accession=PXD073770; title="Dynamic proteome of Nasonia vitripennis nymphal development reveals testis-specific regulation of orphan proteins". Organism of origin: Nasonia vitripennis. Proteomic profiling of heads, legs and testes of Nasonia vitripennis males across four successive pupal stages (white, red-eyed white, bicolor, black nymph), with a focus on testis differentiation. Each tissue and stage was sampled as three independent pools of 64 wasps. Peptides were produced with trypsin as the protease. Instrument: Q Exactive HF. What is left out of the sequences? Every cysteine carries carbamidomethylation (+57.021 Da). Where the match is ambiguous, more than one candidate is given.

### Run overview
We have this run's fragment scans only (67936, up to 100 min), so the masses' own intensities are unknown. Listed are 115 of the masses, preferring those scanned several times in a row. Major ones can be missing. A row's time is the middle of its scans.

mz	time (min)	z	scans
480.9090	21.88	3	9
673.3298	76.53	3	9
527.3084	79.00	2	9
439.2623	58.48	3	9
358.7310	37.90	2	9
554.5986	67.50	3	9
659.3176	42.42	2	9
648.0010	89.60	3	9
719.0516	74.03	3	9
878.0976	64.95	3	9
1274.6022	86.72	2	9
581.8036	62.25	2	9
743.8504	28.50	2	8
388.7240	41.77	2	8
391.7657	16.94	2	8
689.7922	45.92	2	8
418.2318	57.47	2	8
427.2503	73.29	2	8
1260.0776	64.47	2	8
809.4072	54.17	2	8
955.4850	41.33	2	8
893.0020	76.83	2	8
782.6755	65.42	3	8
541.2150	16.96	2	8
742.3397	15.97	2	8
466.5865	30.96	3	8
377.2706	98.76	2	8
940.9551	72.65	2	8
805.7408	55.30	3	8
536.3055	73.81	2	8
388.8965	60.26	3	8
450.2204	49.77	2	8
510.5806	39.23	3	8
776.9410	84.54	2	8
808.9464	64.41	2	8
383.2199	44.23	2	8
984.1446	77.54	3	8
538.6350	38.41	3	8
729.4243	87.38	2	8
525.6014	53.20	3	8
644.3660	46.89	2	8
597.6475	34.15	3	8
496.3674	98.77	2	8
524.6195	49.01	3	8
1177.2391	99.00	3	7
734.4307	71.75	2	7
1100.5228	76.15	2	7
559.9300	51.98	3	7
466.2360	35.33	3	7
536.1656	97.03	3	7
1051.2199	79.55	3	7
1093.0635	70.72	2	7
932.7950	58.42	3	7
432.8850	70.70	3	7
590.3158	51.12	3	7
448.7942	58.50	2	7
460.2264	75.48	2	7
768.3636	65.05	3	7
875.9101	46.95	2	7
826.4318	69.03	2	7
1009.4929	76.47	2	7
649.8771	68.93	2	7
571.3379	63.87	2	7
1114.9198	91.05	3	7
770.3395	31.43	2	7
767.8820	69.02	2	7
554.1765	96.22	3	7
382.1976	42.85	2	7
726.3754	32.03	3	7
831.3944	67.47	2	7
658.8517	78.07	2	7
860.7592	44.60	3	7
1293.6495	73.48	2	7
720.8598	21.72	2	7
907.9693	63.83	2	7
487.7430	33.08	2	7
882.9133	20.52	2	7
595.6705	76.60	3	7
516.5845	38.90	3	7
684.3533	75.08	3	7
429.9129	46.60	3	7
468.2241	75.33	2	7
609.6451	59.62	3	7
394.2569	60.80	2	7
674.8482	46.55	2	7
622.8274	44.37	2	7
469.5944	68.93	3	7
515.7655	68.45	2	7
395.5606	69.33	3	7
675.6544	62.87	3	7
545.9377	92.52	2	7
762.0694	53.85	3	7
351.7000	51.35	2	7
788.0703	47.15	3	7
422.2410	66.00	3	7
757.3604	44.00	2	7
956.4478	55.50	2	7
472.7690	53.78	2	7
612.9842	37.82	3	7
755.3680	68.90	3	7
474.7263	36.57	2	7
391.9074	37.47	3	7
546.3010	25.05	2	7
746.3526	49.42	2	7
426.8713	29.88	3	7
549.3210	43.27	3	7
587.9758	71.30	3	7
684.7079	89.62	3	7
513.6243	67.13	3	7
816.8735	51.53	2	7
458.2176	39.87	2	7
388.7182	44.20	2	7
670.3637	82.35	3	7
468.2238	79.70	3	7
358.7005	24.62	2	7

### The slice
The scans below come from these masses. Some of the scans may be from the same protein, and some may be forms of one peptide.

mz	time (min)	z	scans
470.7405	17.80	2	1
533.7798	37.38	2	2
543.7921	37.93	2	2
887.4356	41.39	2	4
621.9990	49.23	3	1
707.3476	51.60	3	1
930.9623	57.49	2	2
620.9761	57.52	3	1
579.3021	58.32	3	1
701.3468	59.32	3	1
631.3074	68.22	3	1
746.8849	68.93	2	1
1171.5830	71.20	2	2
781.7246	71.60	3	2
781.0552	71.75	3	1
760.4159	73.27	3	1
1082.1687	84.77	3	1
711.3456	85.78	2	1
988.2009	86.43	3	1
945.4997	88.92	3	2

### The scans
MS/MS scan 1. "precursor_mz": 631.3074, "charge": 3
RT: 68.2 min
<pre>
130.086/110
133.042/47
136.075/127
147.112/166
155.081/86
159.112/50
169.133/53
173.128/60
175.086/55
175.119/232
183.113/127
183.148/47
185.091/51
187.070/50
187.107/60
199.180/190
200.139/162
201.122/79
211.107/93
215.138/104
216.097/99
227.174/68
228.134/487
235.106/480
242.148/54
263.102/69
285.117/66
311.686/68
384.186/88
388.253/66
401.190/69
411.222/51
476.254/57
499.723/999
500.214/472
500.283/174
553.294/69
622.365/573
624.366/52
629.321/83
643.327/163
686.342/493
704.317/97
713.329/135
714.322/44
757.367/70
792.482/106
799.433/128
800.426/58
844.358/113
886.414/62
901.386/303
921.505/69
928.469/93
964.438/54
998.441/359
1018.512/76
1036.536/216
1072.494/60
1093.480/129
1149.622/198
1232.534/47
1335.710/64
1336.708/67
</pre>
Possible identities: {"DPTKDFPYEIGEPIDR": "99%"}
Fragment assignments:
* 175.119 = y1
* 500.283 = y4
* 629.321 = y5
* 686.342 = y6
* 799.433 = y7
* 928.469 = y8
* 704.317 = b6
* 401.190 = b7++
* 964.438 = b8
* 1093.480 = b9
* 185.091 = a2
* 136.075 = immonium Y
Likely co-fragmented peptide: LNISQSVIDEGIPHLQK (3+, m/z 631.01): y1 147.112, b2 228.134, y3 388.253, y5 622.365, y8 921.505, y9 1036.536, y10 1149.622

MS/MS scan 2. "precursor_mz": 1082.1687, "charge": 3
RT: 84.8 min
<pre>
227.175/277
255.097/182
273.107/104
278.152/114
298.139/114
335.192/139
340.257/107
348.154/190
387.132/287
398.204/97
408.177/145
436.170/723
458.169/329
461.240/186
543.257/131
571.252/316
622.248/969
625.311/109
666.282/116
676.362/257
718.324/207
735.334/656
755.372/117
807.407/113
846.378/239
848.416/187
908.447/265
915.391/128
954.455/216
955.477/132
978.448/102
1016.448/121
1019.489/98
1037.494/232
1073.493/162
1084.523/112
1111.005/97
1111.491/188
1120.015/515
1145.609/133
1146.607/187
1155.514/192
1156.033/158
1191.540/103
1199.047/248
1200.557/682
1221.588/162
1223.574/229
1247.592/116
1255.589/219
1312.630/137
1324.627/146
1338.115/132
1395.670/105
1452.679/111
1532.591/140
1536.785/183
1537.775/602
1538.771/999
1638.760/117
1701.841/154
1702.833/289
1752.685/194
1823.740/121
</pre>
Possible identities: {"[Acetyl]-TEYWLISAPGDKTCQQTWETMNNLTSK": "99%"}
Fragment assignments:
* 335.192 = y3
* 676.362 = y6
* 807.407 = y7
* 908.447 = y8
* 1037.494 = y9
* 1223.574 = y10
* 1324.627 = y11
* 1452.679 = y12
* 1120.015 = y19++
* 1155.514 = y20++
* 1199.047 = y21++
* 1255.589 = y22++
* 273.107 = b2
* 436.170 = b3
* 622.248 = b4
* 735.334 = b5
* 848.416 = b6
* 1019.489 = y9-H2O
* 718.324 = y12-NH3++
* 1111.005 = y19-H2O++
* 1111.491 = y19-NH3++
* 255.097 = b2-H2O
* 408.177 = a3
* 227.175 = internal LI
* 398.204 = internal PGDK

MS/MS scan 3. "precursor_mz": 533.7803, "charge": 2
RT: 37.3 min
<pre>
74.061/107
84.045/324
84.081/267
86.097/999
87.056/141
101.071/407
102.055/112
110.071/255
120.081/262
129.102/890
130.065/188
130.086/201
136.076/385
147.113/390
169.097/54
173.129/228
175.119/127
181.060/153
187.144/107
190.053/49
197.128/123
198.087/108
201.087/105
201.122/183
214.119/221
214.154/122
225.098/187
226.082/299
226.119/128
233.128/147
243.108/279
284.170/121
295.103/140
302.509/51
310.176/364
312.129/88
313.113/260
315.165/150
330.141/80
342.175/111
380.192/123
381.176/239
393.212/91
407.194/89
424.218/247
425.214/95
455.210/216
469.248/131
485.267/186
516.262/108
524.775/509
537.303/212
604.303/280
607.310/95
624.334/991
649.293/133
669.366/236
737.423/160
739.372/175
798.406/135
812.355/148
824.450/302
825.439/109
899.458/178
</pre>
Possible identities: {"QNSLSLNYK": "99%"}
Fragment assignments:
* 147.113 = y1
* 310.176 = y2
* 424.218 = y3
* 537.303 = y4
* 624.334 = y5
* 737.423 = y6
* 824.450 = y7
* 243.108 = b2
* 330.141 = b3
* 129.102 = y1-H2O
* 130.086 = y1-NH3
* 407.194 = y3-NH3
* 607.310 = y5-NH3
* 225.098 = b2-H2O
* 226.082 = b2-NH3
* 312.129 = b3-H2O
* 313.113 = b3-NH3
* 425.214 = b4-H2O
* 739.372 = b7-H2O
* 101.071 = a1
* 524.775 = precursor-H2O++
* 173.129 = internal SL-CO
* 201.122 = internal SL
* 315.165 = internal NSL
* 84.045 = immonium Q-NH3
* 84.081 = immonium K-NH3
* 86.097 = immonium L/I
* 87.056 = immonium N
* 136.076 = immonium Y
Likely co-fragmented peptide: VNQIGSVTESINAHK (3+, m/z 532.95): b2 214.119, y2 284.170, b3 342.175, y4 469.248, y6 669.366, y7 798.406, y8 899.458

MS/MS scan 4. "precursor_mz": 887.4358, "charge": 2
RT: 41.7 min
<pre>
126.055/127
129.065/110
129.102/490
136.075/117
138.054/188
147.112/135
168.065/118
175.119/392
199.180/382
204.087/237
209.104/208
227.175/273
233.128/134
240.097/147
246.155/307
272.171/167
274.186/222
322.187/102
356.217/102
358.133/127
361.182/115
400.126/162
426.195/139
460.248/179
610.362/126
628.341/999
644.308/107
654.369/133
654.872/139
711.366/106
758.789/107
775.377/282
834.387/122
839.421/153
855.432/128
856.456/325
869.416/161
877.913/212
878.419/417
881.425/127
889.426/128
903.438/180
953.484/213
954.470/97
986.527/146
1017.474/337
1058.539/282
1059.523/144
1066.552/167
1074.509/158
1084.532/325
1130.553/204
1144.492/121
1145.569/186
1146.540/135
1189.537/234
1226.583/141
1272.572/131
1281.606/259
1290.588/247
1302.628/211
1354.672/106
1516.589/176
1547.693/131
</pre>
Possible identities: {"IIEQCLNQM[Oxidation]PAGEVR": "99%"}
Fragment assignments:
* 175.119 = y1
* 274.186 = y2
* 460.248 = y4
* 628.341 = y6
* 775.377 = y7
* 903.438 = y8
* 1017.474 = y9
* 1130.553 = y10
* 1290.588 = y11
* 1547.693 = y13
* 227.175 = b2
* 356.217 = b3
* 644.308 = b5
* 1146.540 = b9
* 953.484 = y9-CH4SO
* 1272.572 = y11-H2O
* 199.180 = a2
* 855.432 = precursor-CH4SO++
* 878.419 = precursor-H2O++

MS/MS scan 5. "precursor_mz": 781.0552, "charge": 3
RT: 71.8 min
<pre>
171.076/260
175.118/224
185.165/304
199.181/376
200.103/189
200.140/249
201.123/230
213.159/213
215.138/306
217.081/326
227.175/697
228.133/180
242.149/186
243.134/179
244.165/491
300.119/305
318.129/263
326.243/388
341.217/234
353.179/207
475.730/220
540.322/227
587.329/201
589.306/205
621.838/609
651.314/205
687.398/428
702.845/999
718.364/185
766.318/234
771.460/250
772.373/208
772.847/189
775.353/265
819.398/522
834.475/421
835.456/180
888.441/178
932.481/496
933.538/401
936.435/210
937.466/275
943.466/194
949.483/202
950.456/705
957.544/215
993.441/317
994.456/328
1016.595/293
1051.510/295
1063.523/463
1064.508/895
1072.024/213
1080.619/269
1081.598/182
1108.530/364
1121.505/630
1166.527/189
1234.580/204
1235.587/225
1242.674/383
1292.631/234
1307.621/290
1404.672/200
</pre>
Possible identities: {"LFTQGYQVPPGATYTCIEAPK": "60%", "something else": "40%"}
Fragment assignments:
* 244.165 = y2
* 1307.621 = y12
* 1404.672 = y13
* 702.845 = y13++
* 937.466 = b8
* 1064.508 = y9-H2O

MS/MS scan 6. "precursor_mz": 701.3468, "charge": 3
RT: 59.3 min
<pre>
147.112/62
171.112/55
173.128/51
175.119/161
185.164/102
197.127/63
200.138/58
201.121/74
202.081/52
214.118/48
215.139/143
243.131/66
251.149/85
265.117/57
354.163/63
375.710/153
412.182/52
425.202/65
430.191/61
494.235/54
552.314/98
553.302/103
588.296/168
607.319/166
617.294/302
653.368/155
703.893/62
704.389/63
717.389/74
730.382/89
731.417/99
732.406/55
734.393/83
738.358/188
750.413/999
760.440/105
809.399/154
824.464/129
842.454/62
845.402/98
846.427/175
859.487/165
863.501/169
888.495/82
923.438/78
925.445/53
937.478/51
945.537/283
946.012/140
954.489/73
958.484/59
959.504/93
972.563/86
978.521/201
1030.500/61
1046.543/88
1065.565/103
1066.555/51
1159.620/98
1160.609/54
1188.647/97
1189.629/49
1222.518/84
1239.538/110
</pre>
Possible identities: {"LHENLMANNSDLPTYITR": "99%"}
Fragment assignments:
* 175.119 = y1
* 552.314 = y4
* 653.368 = y5
* 750.413 = y6
* 375.710 = y6++
* 863.501 = y7
* 978.521 = y8
* 1065.565 = y9
* 251.149 = b2
* 494.235 = b4
* 607.319 = b5
* 738.358 = b6
* 809.399 = b7
* 923.438 = b8
* 1239.538 = b11
* 732.406 = y6-H2O
* 1222.518 = b11-NH3
* 197.127 = internal IT-H2O
* 202.081 = internal NS
* 215.139 = internal IT
* 265.117 = internal TY
* 430.191 = internal NSDL

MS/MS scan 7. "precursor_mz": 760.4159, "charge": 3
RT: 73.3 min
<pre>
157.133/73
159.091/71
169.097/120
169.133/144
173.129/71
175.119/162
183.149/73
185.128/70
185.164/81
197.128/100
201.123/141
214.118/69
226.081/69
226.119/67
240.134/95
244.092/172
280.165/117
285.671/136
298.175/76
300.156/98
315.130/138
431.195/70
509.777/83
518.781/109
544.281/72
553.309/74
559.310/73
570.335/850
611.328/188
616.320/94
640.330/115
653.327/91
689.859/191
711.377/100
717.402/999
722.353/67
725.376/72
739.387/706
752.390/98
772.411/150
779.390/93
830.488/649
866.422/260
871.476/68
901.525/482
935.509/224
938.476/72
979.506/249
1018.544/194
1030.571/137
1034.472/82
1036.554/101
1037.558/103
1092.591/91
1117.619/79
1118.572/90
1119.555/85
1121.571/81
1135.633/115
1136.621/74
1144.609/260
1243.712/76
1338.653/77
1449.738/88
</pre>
Possible identities: {"FVNHLQPVTVNEAIFPQVAR": "99%"}
Fragment assignments:
* 175.119 = y1
* 570.335 = y5
* 285.671 = y5++
* 717.402 = y6
* 830.488 = y7
* 901.525 = y8
* 1030.571 = y9
* 1144.609 = y10
* 611.328 = b5
* 739.387 = b6
* 935.509 = b8
* 1036.554 = b9
* 518.781 = b9++
* 1135.633 = b10
* 689.859 = b12++
* 1449.738 = b13
* 725.376 = b13++
* 553.309 = y5-NH3
* 1018.544 = b9-H2O
* 509.777 = b9-H2O++
* 1117.619 = b10-H2O
* 559.310 = b10-H2O++
* 157.133 = internal AI-CO
* 169.133 = internal PV-CO
* 173.129 = internal VT-CO
* 185.128 = internal AI
* 197.128 = internal PV
* 201.123 = internal VT
* 214.118 = internal VN
* 226.081 = internal NE-H2O
* 226.119 = internal QP
* 244.092 = internal NE
* 280.165 = internal PVT-H2O
* 298.175 = internal PVT
* 315.130 = internal NEA
* 640.330 = internal PVTVNE
* 1037.558 = b9 iso1

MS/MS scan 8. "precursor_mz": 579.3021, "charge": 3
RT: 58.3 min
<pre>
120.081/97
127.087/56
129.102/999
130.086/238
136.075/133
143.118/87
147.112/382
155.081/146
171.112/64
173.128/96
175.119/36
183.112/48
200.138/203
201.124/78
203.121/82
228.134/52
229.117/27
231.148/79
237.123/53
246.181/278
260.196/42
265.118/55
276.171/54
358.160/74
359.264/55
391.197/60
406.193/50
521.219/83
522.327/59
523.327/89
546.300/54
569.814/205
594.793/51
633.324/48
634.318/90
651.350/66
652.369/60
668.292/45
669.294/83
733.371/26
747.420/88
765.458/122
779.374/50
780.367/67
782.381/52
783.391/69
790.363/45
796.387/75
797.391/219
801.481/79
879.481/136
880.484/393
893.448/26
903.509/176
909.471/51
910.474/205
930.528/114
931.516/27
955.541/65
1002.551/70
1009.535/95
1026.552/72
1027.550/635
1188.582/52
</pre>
Possible identities: {"VATYLGEVLEDQRDK": "90%"}
Fragment assignments:
* 147.112 = y1
* 546.300 = y4
* 790.363 = y6
* 1188.582 = y10
* 594.793 = y10++
* 783.391 = y13++
* 171.112 = b2
* 129.102 = y1-H2O
* 130.086 = y1-NH3
* 143.118 = a2
* 136.075 = immonium Y
Likely co-fragmented peptide: KFDIEYIVK (2+, m/z 577.83): y2 246.181, b2 276.171, y3 359.264, b3 391.197, y4 522.327, b5 633.324, b6 796.387, y7 879.481, b7 909.471, y8 1026.552

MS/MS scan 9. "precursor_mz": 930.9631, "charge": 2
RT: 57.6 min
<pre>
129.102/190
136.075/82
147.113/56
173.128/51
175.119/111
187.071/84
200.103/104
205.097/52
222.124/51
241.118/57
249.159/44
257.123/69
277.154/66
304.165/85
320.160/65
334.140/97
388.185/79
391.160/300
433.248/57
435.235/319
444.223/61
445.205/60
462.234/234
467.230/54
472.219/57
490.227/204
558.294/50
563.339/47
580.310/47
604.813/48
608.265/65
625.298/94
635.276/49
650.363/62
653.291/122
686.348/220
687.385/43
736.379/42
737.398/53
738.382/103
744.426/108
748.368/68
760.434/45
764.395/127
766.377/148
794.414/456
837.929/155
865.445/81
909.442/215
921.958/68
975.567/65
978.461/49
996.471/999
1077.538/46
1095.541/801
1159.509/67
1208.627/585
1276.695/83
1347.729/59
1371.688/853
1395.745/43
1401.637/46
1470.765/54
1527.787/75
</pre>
Possible identities: {"GEFGVYLVSDGSSKPYR": "99%"}
Fragment assignments:
* 175.119 = y1
* 435.235 = y3
* 650.363 = y5
* 737.398 = y6
* 794.414 = y7
* 909.442 = y8
* 996.471 = y9
* 1095.541 = y10
* 1208.627 = y11
* 604.813 = y11++
* 1371.688 = y12
* 686.348 = y12++
* 1470.765 = y13
* 1527.787 = y14
* 764.395 = y14++
* 837.929 = y15++
* 187.071 = b2
* 334.140 = b3
* 391.160 = b4
* 490.227 = b5
* 653.291 = b6
* 766.377 = b7
* 865.445 = b8
* 978.461 = y9-H2O
* 1077.538 = y10-H2O
* 472.219 = b5-H2O
* 635.276 = b6-H2O
* 748.368 = b7-H2O
* 462.234 = a5
* 625.298 = a6
* 738.382 = a7
* 921.958 = precursor-H2O++
* 205.097 = internal FG
* 249.159 = internal YL-CO
* 277.154 = internal YL
* 304.165 = internal FGV
* 320.160 = internal GVY
* 467.230 = internal FGVY
* 136.075 = immonium Y
Likely co-fragmented peptide: AQGQGAAGTFNIGPSSGIVK (2+, m/z 930.48): y1 147.113, b2 200.103, b3 257.123, y8 744.426, y13 1276.695, y14 1347.729

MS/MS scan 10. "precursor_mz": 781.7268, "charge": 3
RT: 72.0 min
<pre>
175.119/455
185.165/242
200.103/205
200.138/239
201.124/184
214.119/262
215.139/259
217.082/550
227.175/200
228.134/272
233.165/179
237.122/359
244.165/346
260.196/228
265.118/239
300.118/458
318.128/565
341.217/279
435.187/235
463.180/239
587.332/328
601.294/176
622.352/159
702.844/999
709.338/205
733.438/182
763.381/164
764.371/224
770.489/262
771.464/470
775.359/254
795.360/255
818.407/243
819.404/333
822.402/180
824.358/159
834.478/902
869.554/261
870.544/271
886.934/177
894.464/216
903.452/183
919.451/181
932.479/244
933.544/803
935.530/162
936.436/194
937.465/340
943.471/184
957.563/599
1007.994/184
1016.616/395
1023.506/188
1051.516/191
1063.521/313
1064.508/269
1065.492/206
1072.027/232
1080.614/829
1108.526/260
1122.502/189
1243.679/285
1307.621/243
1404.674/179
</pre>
Possible identities: {"LFTQGYQVPPGATYTCIEAPK isolated at M+2": "30%", "AQQELEEAEERADLAEQAIAK isolated at M+1": "5%", "something else": "65%"}
Fragment assignments, taking the likeliest candidate:
* 244.165 = y2
* 818.407 = y7
* 1307.621 = y12
* 1404.674 = y13
* 702.844 = y13++
* 937.465 = b8
* 1064.508 = y9-H2O
* 1065.492 = y9-NH3
* 919.451 = b8-H2O
* 233.165 = a2
* 819.404 = y7 iso1

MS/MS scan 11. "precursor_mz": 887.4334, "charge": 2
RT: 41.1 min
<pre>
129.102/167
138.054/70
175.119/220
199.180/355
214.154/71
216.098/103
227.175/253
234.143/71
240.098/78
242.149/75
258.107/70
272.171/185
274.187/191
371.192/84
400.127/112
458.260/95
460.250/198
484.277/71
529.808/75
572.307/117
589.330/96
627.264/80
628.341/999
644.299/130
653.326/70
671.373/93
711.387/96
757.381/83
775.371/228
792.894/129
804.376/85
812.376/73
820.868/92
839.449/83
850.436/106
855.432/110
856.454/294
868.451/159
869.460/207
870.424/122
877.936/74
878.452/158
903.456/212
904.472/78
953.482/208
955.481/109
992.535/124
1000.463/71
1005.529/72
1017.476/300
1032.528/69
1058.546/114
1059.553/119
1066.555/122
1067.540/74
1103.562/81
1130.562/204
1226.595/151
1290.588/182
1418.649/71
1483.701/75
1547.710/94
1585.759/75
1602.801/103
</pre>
Same precursor as scan 4. The peaks in common include that scan's y1, y2, y4, y6, y7, y9, y10 and y11.
Possible identities: {"IIEQCLNQM[Oxidation]PAGEVR": "99%"}
Fragment assignments:
* 175.119 = y1
* 274.187 = y2
* 460.250 = y4
* 628.341 = y6
* 775.371 = y7
* 1017.476 = y9
* 1130.562 = y10
* 1290.588 = y11
* 1418.649 = y12
* 227.175 = b2
* 484.277 = b4
* 953.482 = y9-CH4SO
* 1066.555 = y10-CH4SO
* 1226.595 = y11-CH4SO
* 1483.701 = y13-CH4SO
* 199.180 = a2
* 855.432 = precursor-CH4SO++
* 240.098 = internal EQ-H2O
* 258.107 = internal EQ
* 371.192 = internal IEQ

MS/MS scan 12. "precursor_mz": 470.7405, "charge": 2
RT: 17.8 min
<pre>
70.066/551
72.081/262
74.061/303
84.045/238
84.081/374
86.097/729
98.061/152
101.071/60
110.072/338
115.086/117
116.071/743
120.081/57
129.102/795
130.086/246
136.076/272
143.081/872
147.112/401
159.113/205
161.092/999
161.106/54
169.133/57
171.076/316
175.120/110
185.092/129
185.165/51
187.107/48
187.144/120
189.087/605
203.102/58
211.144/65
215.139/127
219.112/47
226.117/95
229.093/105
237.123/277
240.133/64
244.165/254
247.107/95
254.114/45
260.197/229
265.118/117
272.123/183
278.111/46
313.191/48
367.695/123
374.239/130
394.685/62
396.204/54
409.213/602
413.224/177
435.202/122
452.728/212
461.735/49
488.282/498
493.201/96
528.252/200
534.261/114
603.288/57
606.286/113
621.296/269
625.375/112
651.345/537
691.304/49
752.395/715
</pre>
Possible identities: {"STTYNNLK": "99%"}
Fragment assignments:
* 147.112 = y1
* 260.197 = y2
* 374.239 = y3
* 488.282 = y4
* 651.345 = y5
* 752.395 = y6
* 189.087 = b2
* 129.102 = y1-H2O
* 130.086 = y1-NH3
* 367.695 = y6-H2O++
* 171.076 = b2-H2O
* 272.123 = b3-H2O
* 161.092 = a2
* 461.735 = precursor-H2O++
* 493.201 = internal TYNN
* 74.061 = immonium T
* 84.081 = immonium K-NH3
* 86.097 = immonium L/I
* 136.076 = immonium Y

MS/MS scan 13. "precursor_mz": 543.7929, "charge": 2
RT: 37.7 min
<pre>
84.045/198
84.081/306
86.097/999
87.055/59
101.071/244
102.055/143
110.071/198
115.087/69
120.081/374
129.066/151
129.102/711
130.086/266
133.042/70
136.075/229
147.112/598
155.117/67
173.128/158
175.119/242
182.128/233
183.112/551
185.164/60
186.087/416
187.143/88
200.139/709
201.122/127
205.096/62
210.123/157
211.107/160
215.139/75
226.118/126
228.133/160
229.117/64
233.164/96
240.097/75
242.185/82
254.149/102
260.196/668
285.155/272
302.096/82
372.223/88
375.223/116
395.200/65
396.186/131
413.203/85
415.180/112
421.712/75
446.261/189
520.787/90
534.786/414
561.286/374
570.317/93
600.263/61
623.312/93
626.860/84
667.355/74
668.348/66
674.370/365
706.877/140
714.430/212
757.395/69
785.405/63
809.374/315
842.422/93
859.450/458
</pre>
Possible identities: {"QVGQIDADLK": "99%"}
Fragment assignments:
* 147.112 = y1
* 260.196 = y2
* 375.223 = y3
* 446.261 = y4
* 561.286 = y5
* 674.370 = y6
* 859.450 = y8
* 228.133 = b2
* 285.155 = b3
* 129.102 = y1-H2O
* 130.086 = y1-NH3
* 242.185 = y2-H2O
* 785.405 = y7-NH3
* 842.422 = y8-NH3
* 421.712 = y8-NH3++
* 210.123 = b2-H2O
* 211.107 = b2-NH3
* 395.200 = b4-H2O
* 396.186 = b4-NH3
* 623.312 = b6-H2O
* 809.374 = b8-H2O
* 101.071 = a1
* 200.139 = a2
* 534.786 = precursor-H2O++
* 186.087 = internal GQ
* 201.122 = internal ID-CO
* 229.117 = internal ID
* 302.096 = internal DAD
* 415.180 = internal IDAD
* 84.045 = immonium Q-NH3
* 84.081 = immonium K-NH3
* 86.097 = immonium L/I

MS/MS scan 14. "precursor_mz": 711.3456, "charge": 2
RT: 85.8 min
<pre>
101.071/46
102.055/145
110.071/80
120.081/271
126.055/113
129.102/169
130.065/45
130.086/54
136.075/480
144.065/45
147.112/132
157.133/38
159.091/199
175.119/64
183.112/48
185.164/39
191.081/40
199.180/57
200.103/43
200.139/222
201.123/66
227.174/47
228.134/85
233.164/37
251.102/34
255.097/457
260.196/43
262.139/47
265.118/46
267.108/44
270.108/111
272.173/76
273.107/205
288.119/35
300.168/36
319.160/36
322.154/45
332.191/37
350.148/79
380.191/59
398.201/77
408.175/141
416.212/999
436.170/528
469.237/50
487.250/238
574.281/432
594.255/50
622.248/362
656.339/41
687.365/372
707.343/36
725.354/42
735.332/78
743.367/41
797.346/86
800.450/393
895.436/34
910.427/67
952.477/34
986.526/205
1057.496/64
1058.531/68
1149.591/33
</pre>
Against scan 2, the neutral mass is about 1822.81 Da lighter. Shared peaks include that scan's b2, b3, b4 and b5.
Possible identities: {"[Acetyl]-TEYWLISAPGDK": "90%"}
Fragment assignments:
* 147.112 = y1
* 262.139 = y2
* 319.160 = y3
* 416.212 = y4
* 487.250 = y5
* 574.281 = y6
* 687.365 = y7
* 800.450 = y8
* 986.526 = y9
* 1149.591 = y10
* 144.065 = b1
* 273.107 = b2
* 436.170 = b3
* 622.248 = b4
* 735.332 = b5
* 129.102 = y1-H2O
* 130.086 = y1-NH3
* 398.201 = y4-H2O
* 469.237 = y5-H2O
* 255.097 = b2-H2O
* 408.175 = a3
* 594.255 = a4
* 183.112 = internal IS-H2O
* 199.180 = internal LI-CO
* 201.123 = internal IS
* 227.174 = internal LI
* 270.108 = internal PGD
* 272.173 = internal WL-CO
* 300.168 = internal WL
* 322.154 = internal YW-CO
* 350.148 = internal YW
* 102.055 = immonium E
* 136.075 = immonium Y
* 159.091 = immonium W

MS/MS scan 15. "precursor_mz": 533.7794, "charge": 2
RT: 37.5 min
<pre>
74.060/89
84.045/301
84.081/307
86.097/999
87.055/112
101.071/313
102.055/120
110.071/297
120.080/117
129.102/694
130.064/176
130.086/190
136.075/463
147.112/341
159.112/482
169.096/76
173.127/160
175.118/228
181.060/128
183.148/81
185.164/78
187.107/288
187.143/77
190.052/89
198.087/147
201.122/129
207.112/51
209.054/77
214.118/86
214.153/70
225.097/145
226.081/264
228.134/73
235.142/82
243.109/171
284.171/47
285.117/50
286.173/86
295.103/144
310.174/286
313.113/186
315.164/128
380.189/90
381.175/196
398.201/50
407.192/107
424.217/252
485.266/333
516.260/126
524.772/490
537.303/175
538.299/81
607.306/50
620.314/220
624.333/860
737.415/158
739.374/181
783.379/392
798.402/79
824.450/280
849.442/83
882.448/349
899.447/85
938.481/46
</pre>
The same precursor as scan 3 and at about the same time. Recurring here: that scan's b2, y1, y2, y3, y4, y5, y6 and y7.
Possible identities: {"QNSLSLNYK": "99%"}
Fragment assignments:
* 147.112 = y1
* 310.174 = y2
* 424.217 = y3
* 537.303 = y4
* 624.333 = y5
* 737.415 = y6
* 824.450 = y7
* 938.481 = y8
* 243.109 = b2
* 129.102 = y1-H2O
* 130.086 = y1-NH3
* 407.192 = y3-NH3
* 607.306 = y5-NH3
* 225.097 = b2-H2O
* 226.081 = b2-NH3
* 313.113 = b3-NH3
* 739.374 = b7-H2O
* 101.071 = a1
* 524.772 = precursor-H2O++
* 173.127 = internal SL-CO
* 201.122 = internal SL
* 228.134 = internal LN
* 315.164 = internal NSL
* 84.045 = immonium Q-NH3
* 84.081 = immonium K-NH3
* 86.097 = immonium L/I
* 87.055 = immonium N
* 136.075 = immonium Y

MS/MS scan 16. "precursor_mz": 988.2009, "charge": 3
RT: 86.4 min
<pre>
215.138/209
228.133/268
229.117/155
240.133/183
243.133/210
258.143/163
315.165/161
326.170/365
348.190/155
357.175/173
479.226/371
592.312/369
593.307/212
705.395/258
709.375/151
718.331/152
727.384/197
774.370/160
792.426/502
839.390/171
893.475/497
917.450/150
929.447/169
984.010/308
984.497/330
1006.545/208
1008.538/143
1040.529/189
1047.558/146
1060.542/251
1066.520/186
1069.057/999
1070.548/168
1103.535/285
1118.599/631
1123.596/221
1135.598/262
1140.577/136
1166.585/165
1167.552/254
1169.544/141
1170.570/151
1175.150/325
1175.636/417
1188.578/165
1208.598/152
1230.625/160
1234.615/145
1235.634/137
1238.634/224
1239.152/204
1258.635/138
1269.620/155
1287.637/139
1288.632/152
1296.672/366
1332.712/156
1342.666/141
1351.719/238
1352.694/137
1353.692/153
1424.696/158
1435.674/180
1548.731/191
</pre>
Possible identities: {"VGTLDQLVGLSDDLGKLDTYVEQVTRK": "90%"}
Fragment assignments:
* 1123.596 = y9
* 1238.634 = y10
* 1351.719 = y11
* 984.010 = y17++
* 1069.057 = y19++
* 1118.599 = y20++
* 1175.150 = y21++
* 1239.152 = y22++
* 1296.672 = y23++
* 258.143 = b3
* 1166.585 = b22++
* 1230.625 = b23++
* 1060.542 = y19-NH3++
* 240.133 = b3-H2O
* 709.375 = b7-H2O
* 357.175 = internal LDQ

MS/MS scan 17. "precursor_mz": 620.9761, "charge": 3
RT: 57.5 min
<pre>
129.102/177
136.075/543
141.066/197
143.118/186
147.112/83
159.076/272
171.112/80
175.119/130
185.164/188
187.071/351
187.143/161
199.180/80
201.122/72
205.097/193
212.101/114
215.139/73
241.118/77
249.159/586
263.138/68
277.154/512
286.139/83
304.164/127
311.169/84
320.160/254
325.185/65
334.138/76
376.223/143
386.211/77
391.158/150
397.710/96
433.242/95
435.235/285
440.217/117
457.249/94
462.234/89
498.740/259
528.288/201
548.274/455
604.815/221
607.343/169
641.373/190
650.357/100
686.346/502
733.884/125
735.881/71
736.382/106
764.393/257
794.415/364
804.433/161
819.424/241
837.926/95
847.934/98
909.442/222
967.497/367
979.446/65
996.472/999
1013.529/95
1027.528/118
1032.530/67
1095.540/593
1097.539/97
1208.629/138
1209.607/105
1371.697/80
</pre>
Same neutral mass as scan 9, at another charge and at about the same time. Shared peaks include that scan's y9, y10, y11, y11++, y12, y12++, y14++ and y15++.
Possible identities: {"GEFGVYLVSDGSSKPYR": "99%"}
Fragment assignments:
* 175.119 = y1
* 435.235 = y3
* 650.357 = y5
* 794.415 = y7
* 397.710 = y7++
* 909.442 = y8
* 996.472 = y9
* 498.740 = y9++
* 1095.540 = y10
* 548.274 = y10++
* 1208.629 = y11
* 604.815 = y11++
* 1371.697 = y12
* 686.346 = y12++
* 735.881 = y13++
* 764.393 = y14++
* 837.926 = y15++
* 187.071 = b2
* 334.138 = b3
* 391.158 = b4
* 979.446 = y9-NH3
* 159.076 = a2
* 205.097 = internal FG
* 249.159 = internal YL-CO
* 263.138 = internal VY
* 277.154 = internal YL
* 304.164 = internal FGV
* 320.160 = internal GVY
* 376.223 = internal VYL
* 433.242 = internal GVYL
* 136.075 = immonium Y
* 736.382 = y13++ iso1

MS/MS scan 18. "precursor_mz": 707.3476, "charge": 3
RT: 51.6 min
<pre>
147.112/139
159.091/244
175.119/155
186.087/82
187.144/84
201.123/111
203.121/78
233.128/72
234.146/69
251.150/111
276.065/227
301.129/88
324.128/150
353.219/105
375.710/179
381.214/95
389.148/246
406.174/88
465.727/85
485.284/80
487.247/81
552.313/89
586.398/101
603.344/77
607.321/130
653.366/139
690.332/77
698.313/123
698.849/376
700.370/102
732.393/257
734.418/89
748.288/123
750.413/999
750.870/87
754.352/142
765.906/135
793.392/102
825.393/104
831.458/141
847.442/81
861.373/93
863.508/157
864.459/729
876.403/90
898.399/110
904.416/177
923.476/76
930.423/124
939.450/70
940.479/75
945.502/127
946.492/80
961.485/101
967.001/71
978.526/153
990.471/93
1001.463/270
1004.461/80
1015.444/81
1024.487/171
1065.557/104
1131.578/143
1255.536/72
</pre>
Possible identities: {"LHENLM[Oxidation]ANNSDLPTYITR isolated at M+2": "95%"}
Fragment assignments:
* 175.119 = y1
* 552.313 = y4
* 653.366 = y5
* 750.413 = y6
* 375.710 = y6++
* 863.508 = y7
* 978.526 = y8
* 1065.557 = y9
* 251.150 = b2
* 607.321 = b5
* 754.352 = b6
* 825.393 = b7
* 1255.536 = b11

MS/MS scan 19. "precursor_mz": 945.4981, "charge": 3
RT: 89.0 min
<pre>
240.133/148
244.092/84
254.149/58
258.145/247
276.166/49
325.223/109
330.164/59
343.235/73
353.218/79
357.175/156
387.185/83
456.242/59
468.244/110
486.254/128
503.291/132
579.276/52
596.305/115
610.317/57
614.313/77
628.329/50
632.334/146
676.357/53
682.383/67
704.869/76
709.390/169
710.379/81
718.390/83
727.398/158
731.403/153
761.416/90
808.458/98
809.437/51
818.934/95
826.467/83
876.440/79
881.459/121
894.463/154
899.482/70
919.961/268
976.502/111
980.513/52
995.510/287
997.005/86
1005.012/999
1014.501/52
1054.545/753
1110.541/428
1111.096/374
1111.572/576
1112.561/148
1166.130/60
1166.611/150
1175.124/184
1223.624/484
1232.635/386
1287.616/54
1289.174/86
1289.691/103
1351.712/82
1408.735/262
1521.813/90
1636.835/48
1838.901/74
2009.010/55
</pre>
Against scan 16, this peptide measures about 128.11 Da lighter. The peaks in common include scan 16's b3 and b22++. Moved by the same mass, divided by the ion's charge: that scan's y10 to 1110.541 (y9 here), y11 to 1223.624 (y10 here), y17++ to 919.961 (y16++ here), y19++ to 1005.012 (y18++ here), y20++ to 1054.545 (y19++ here).
Possible identities: {"VGTLDQLVGLSDDLGKLDTYVEQVTR": "99%"}
Fragment assignments:
* 276.166 = y2
* 503.291 = y4
* 632.334 = y5
* 731.403 = y6
* 894.463 = y7
* 995.510 = y8
* 1110.541 = y9
* 1223.624 = y10
* 1351.712 = y11
* 676.357 = y11++
* 1408.735 = y12
* 704.869 = y12++
* 1521.813 = y13
* 761.416 = y13++
* 1636.835 = y14
* 818.934 = y14++
* 876.440 = y15++
* 1838.901 = y16
* 919.961 = y16++
* 976.502 = y17++
* 2009.010 = y18
* 1005.012 = y18++
* 1054.545 = y19++
* 1111.096 = y20++
* 1175.124 = y21++
* 1232.635 = y22++
* 1289.174 = y23++
* 258.145 = b3
* 486.254 = b5
* 614.313 = b6
* 727.398 = b7
* 826.467 = b8
* 1166.611 = b22++
* 1166.130 = y21-H2O++
* 240.133 = b3-H2O
* 353.218 = b4-H2O
* 468.244 = b5-H2O
* 596.305 = b6-H2O
* 709.390 = b7-H2O
* 710.379 = b7-NH3
* 808.458 = b8-H2O
* 809.437 = b8-NH3
* 244.092 = internal DQ
* 330.164 = internal TLD
* 357.175 = internal LDQ
* 387.185 = internal GTLD
* 456.242 = internal DQLV

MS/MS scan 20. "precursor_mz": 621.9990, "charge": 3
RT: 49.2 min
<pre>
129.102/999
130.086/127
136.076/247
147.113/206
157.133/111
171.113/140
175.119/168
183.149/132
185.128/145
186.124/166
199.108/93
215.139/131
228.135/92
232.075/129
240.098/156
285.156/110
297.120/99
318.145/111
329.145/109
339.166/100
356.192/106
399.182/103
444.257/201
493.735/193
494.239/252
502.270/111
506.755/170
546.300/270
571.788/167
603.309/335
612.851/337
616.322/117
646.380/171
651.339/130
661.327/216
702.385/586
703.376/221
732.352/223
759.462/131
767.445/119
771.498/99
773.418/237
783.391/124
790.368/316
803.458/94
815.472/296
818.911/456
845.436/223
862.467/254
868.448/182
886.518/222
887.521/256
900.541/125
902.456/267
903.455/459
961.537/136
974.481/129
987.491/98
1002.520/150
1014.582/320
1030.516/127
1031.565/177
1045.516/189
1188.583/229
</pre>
Relative to scan 8, the neutral mass is about 128.09 Da heavier. Shared peaks include that scan's y1, y4, y6, y10 and y13++.
Possible identities: {"KVATYLGEVLEDQRDK": "99%"}
Fragment assignments:
* 147.113 = y1
* 546.300 = y4
* 661.327 = y5
* 790.368 = y6
* 903.455 = y7
* 1002.520 = y8
* 1188.583 = y10
* 651.339 = y11++
* 783.391 = y13++
* 818.911 = y14++
* 868.448 = y15++
* 862.467 = b8
* 961.537 = b9
* 129.102 = y1-H2O
* 130.086 = y1-NH3
* 845.436 = b8-NH3
* 616.322 = precursor-NH3+++
* 136.076 = immonium Y

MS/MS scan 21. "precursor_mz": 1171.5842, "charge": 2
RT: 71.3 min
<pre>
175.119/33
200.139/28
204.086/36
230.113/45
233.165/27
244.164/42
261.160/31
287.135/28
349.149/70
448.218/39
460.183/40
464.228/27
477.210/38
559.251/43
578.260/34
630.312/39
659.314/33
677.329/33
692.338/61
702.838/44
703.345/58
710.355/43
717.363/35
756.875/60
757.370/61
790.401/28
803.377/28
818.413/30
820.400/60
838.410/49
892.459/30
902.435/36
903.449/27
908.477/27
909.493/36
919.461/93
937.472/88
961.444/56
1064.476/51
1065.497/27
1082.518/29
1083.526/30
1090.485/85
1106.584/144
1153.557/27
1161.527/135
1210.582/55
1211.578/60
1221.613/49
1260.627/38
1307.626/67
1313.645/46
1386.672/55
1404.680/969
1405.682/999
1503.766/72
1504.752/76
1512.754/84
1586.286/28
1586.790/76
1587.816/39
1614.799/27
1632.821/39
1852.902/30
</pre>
Possible identities: {"LFTQGYQVPPGATYTCIEAPK isolated at M+1": "99%"}
Fragment assignments:
* 244.164 = y2
* 717.363 = y6
* 818.413 = y7
* 1082.518 = y9
* 1153.557 = y10
* 1210.582 = y11
* 1307.626 = y12
* 1404.680 = y13
* 702.838 = y13++
* 1503.766 = y14
* 261.160 = b2
* 710.355 = b6
* 838.410 = b7
* 937.472 = b8
* 1065.497 = y9-NH3
* 1386.672 = y13-H2O
* 1614.799 = y15-NH3
* 692.338 = b6-H2O
* 820.400 = b7-H2O
* 919.461 = b8-H2O
* 233.165 = a2
* 230.113 = internal GAT
* 287.135 = internal TQG
* 349.149 = internal QGY
* 448.218 = internal GYQV
* 477.210 = internal QGYQ
* 703.345 = y13++ iso1
* 1083.526 = y9 iso1
* 1211.578 = y11 iso1
* 1405.682 = y13 iso1

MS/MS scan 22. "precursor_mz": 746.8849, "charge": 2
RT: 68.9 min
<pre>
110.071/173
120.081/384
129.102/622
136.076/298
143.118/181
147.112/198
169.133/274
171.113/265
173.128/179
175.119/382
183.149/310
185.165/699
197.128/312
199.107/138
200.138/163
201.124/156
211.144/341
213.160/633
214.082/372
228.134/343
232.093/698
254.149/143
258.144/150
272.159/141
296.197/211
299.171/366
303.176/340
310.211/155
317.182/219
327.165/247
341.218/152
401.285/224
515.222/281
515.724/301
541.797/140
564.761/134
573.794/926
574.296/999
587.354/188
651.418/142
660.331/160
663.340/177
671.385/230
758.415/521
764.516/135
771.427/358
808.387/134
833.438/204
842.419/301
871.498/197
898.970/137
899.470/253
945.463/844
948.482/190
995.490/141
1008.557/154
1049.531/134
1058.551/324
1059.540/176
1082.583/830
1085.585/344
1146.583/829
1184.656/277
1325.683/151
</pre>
Compared with scan 8, the neutral mass is about 243.13 Da lighter. The peaks in common include that scan's b2. Shifted by that mass: scan 8's y4 to 303.176 (y2 here), y10 to 945.463 (y8 here).
Possible identities: {"VATYLGEVLEDQR": "99%"}
Fragment assignments:
* 175.119 = y1
* 303.176 = y2
* 660.331 = y5
* 945.463 = y8
* 1058.551 = y9
* 171.113 = b2
* 272.159 = b3
* 833.438 = b8
* 254.149 = b3-H2O
* 143.118 = a2
* 136.076 = immonium Y
Likely co-fragmented peptide: VLLNLGDSVTTDHISPAGSIAR (3+, m/z 746.07): b2 213.160, y7 671.385, y8 758.415, y9 871.498, y10 1008.557, y13 1325.683

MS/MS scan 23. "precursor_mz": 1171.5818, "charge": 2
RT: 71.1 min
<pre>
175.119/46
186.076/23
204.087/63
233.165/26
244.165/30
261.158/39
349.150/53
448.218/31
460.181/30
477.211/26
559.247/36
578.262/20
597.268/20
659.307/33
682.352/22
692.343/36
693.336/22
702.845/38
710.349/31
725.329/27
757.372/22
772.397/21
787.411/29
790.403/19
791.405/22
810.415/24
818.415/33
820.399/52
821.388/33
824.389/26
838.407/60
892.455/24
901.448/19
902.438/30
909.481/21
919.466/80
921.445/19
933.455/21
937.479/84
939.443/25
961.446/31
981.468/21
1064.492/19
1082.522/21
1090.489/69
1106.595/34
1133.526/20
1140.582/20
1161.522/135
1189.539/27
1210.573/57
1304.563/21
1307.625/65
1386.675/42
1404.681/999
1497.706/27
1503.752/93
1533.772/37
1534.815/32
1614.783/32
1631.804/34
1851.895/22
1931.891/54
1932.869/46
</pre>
Possible identities: {"LFTQGYQVPPGATYTCIEAPK isolated at M+1": "99%"}
Fragment assignments:
* 244.165 = y2
* 818.415 = y7
* 981.468 = y8
* 1082.522 = y9
* 1210.573 = y11
* 1307.625 = y12
* 1404.681 = y13
* 702.845 = y13++
* 1503.752 = y14
* 1631.804 = y15
* 1851.895 = y17
* 261.158 = b2
* 710.349 = b6
* 838.407 = b7
* 937.479 = b8
* 1386.675 = y13-H2O
* 1614.783 = y15-NH3
* 692.343 = b6-H2O
* 820.399 = b7-H2O
* 821.388 = b7-NH3
* 919.466 = b8-H2O
* 233.165 = a2
* 682.352 = a6
* 810.415 = a7
* 909.481 = a8
* 349.150 = internal QGY
* 448.218 = internal GYQV
* 477.211 = internal QGYQ

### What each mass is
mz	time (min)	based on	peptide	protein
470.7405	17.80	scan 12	STTYNNLK	V-type proton ATPase subunit C (A0A7M7R131)
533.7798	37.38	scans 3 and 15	QNSLSLNYK	V-type proton ATPase subunit C (A0A7M7R131)
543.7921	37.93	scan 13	QVGQIDADLK	V-type proton ATPase subunit C (A0A7M7R131)
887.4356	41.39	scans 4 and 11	IIEQCLNQM[Oxidation]PAGEVR	Complex I-49kD (A0A7M6UFJ3)
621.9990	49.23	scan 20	KVATYLGEVLEDQRDK	V-type proton ATPase subunit C (A0A7M7R131)
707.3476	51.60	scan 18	LHENLM[Oxidation]ANNSDLPTYITR isolated at M+2	V-type proton ATPase subunit C (A0A7M7R131)
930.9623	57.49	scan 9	GEFGVYLVSDGSSKPYR	Complex I-49kD (A0A7M6UFJ3)
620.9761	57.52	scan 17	GEFGVYLVSDGSSKPYR	Complex I-49kD (A0A7M6UFJ3)
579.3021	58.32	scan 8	VATYLGEVLEDQRDK	V-type proton ATPase subunit C (A0A7M7R131)
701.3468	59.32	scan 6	LHENLMANNSDLPTYITR	V-type proton ATPase subunit C (A0A7M7R131)
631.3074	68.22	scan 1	DPTKDFPYEIGEPIDR	N-terminal kinase-like protein (A0A7M7H5X0)
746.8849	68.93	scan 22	VATYLGEVLEDQR	V-type proton ATPase subunit C (A0A7M7R131)
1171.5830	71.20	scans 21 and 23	LFTQGYQVPPGATYTCIEAPK isolated at M+1	Complex I-49kD (A0A7M6UFJ3)
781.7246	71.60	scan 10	LFTQGYQVPPGATYTCIEAPK isolated at M+2 (only a guess)	Complex I-49kD (A0A7M6UFJ3), if the peptide is right
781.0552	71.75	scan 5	LFTQGYQVPPGATYTCIEAPK (uncertain)	Complex I-49kD (A0A7M6UFJ3), if the peptide is right
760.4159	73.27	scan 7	FVNHLQPVTVNEAIFPQVAR	N-terminal kinase-like protein (A0A7M7H5X0)
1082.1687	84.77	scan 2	[Acetyl]-TEYWLISAPGDKTCQQTWETMNNLTSK	V-type proton ATPase subunit C (A0A7M7R131)
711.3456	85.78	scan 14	[Acetyl]-TEYWLISAPGDK	V-type proton ATPase subunit C (A0A7M7R131)
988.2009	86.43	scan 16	VGTLDQLVGLSDDLGKLDTYVEQVTRK	V-type proton ATPase subunit C (A0A7M7R131)
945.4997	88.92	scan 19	VGTLDQLVGLSDDLGKLDTYVEQVTR	V-type proton ATPase subunit C (A0A7M7R131)

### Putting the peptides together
- Scans 1 and 7: 2 peptides of N-terminal kinase-like protein (A0A7M7H5X0). These scans cover residues 9-24 and 387-406 of its 803 residues.
- Scans 2, 3, 6, 8, 12, 13, 14, 15, 16, 18, 19, 20 and 22: 11 peptides of V-type proton ATPase subunit C (A0A7M7R131). These scans cover residues 2-37, 45-104, 128-137 and 140-147 of its 388 residues.
- Scans 4, 9, 11, 17, 21 and 23: 3 peptides of Complex I-49kD (100114733, A0A7M6UFJ3). These scans cover residues 347-361 and 388-425 of its 467 residues. Scans 5 and 10 may belong here too.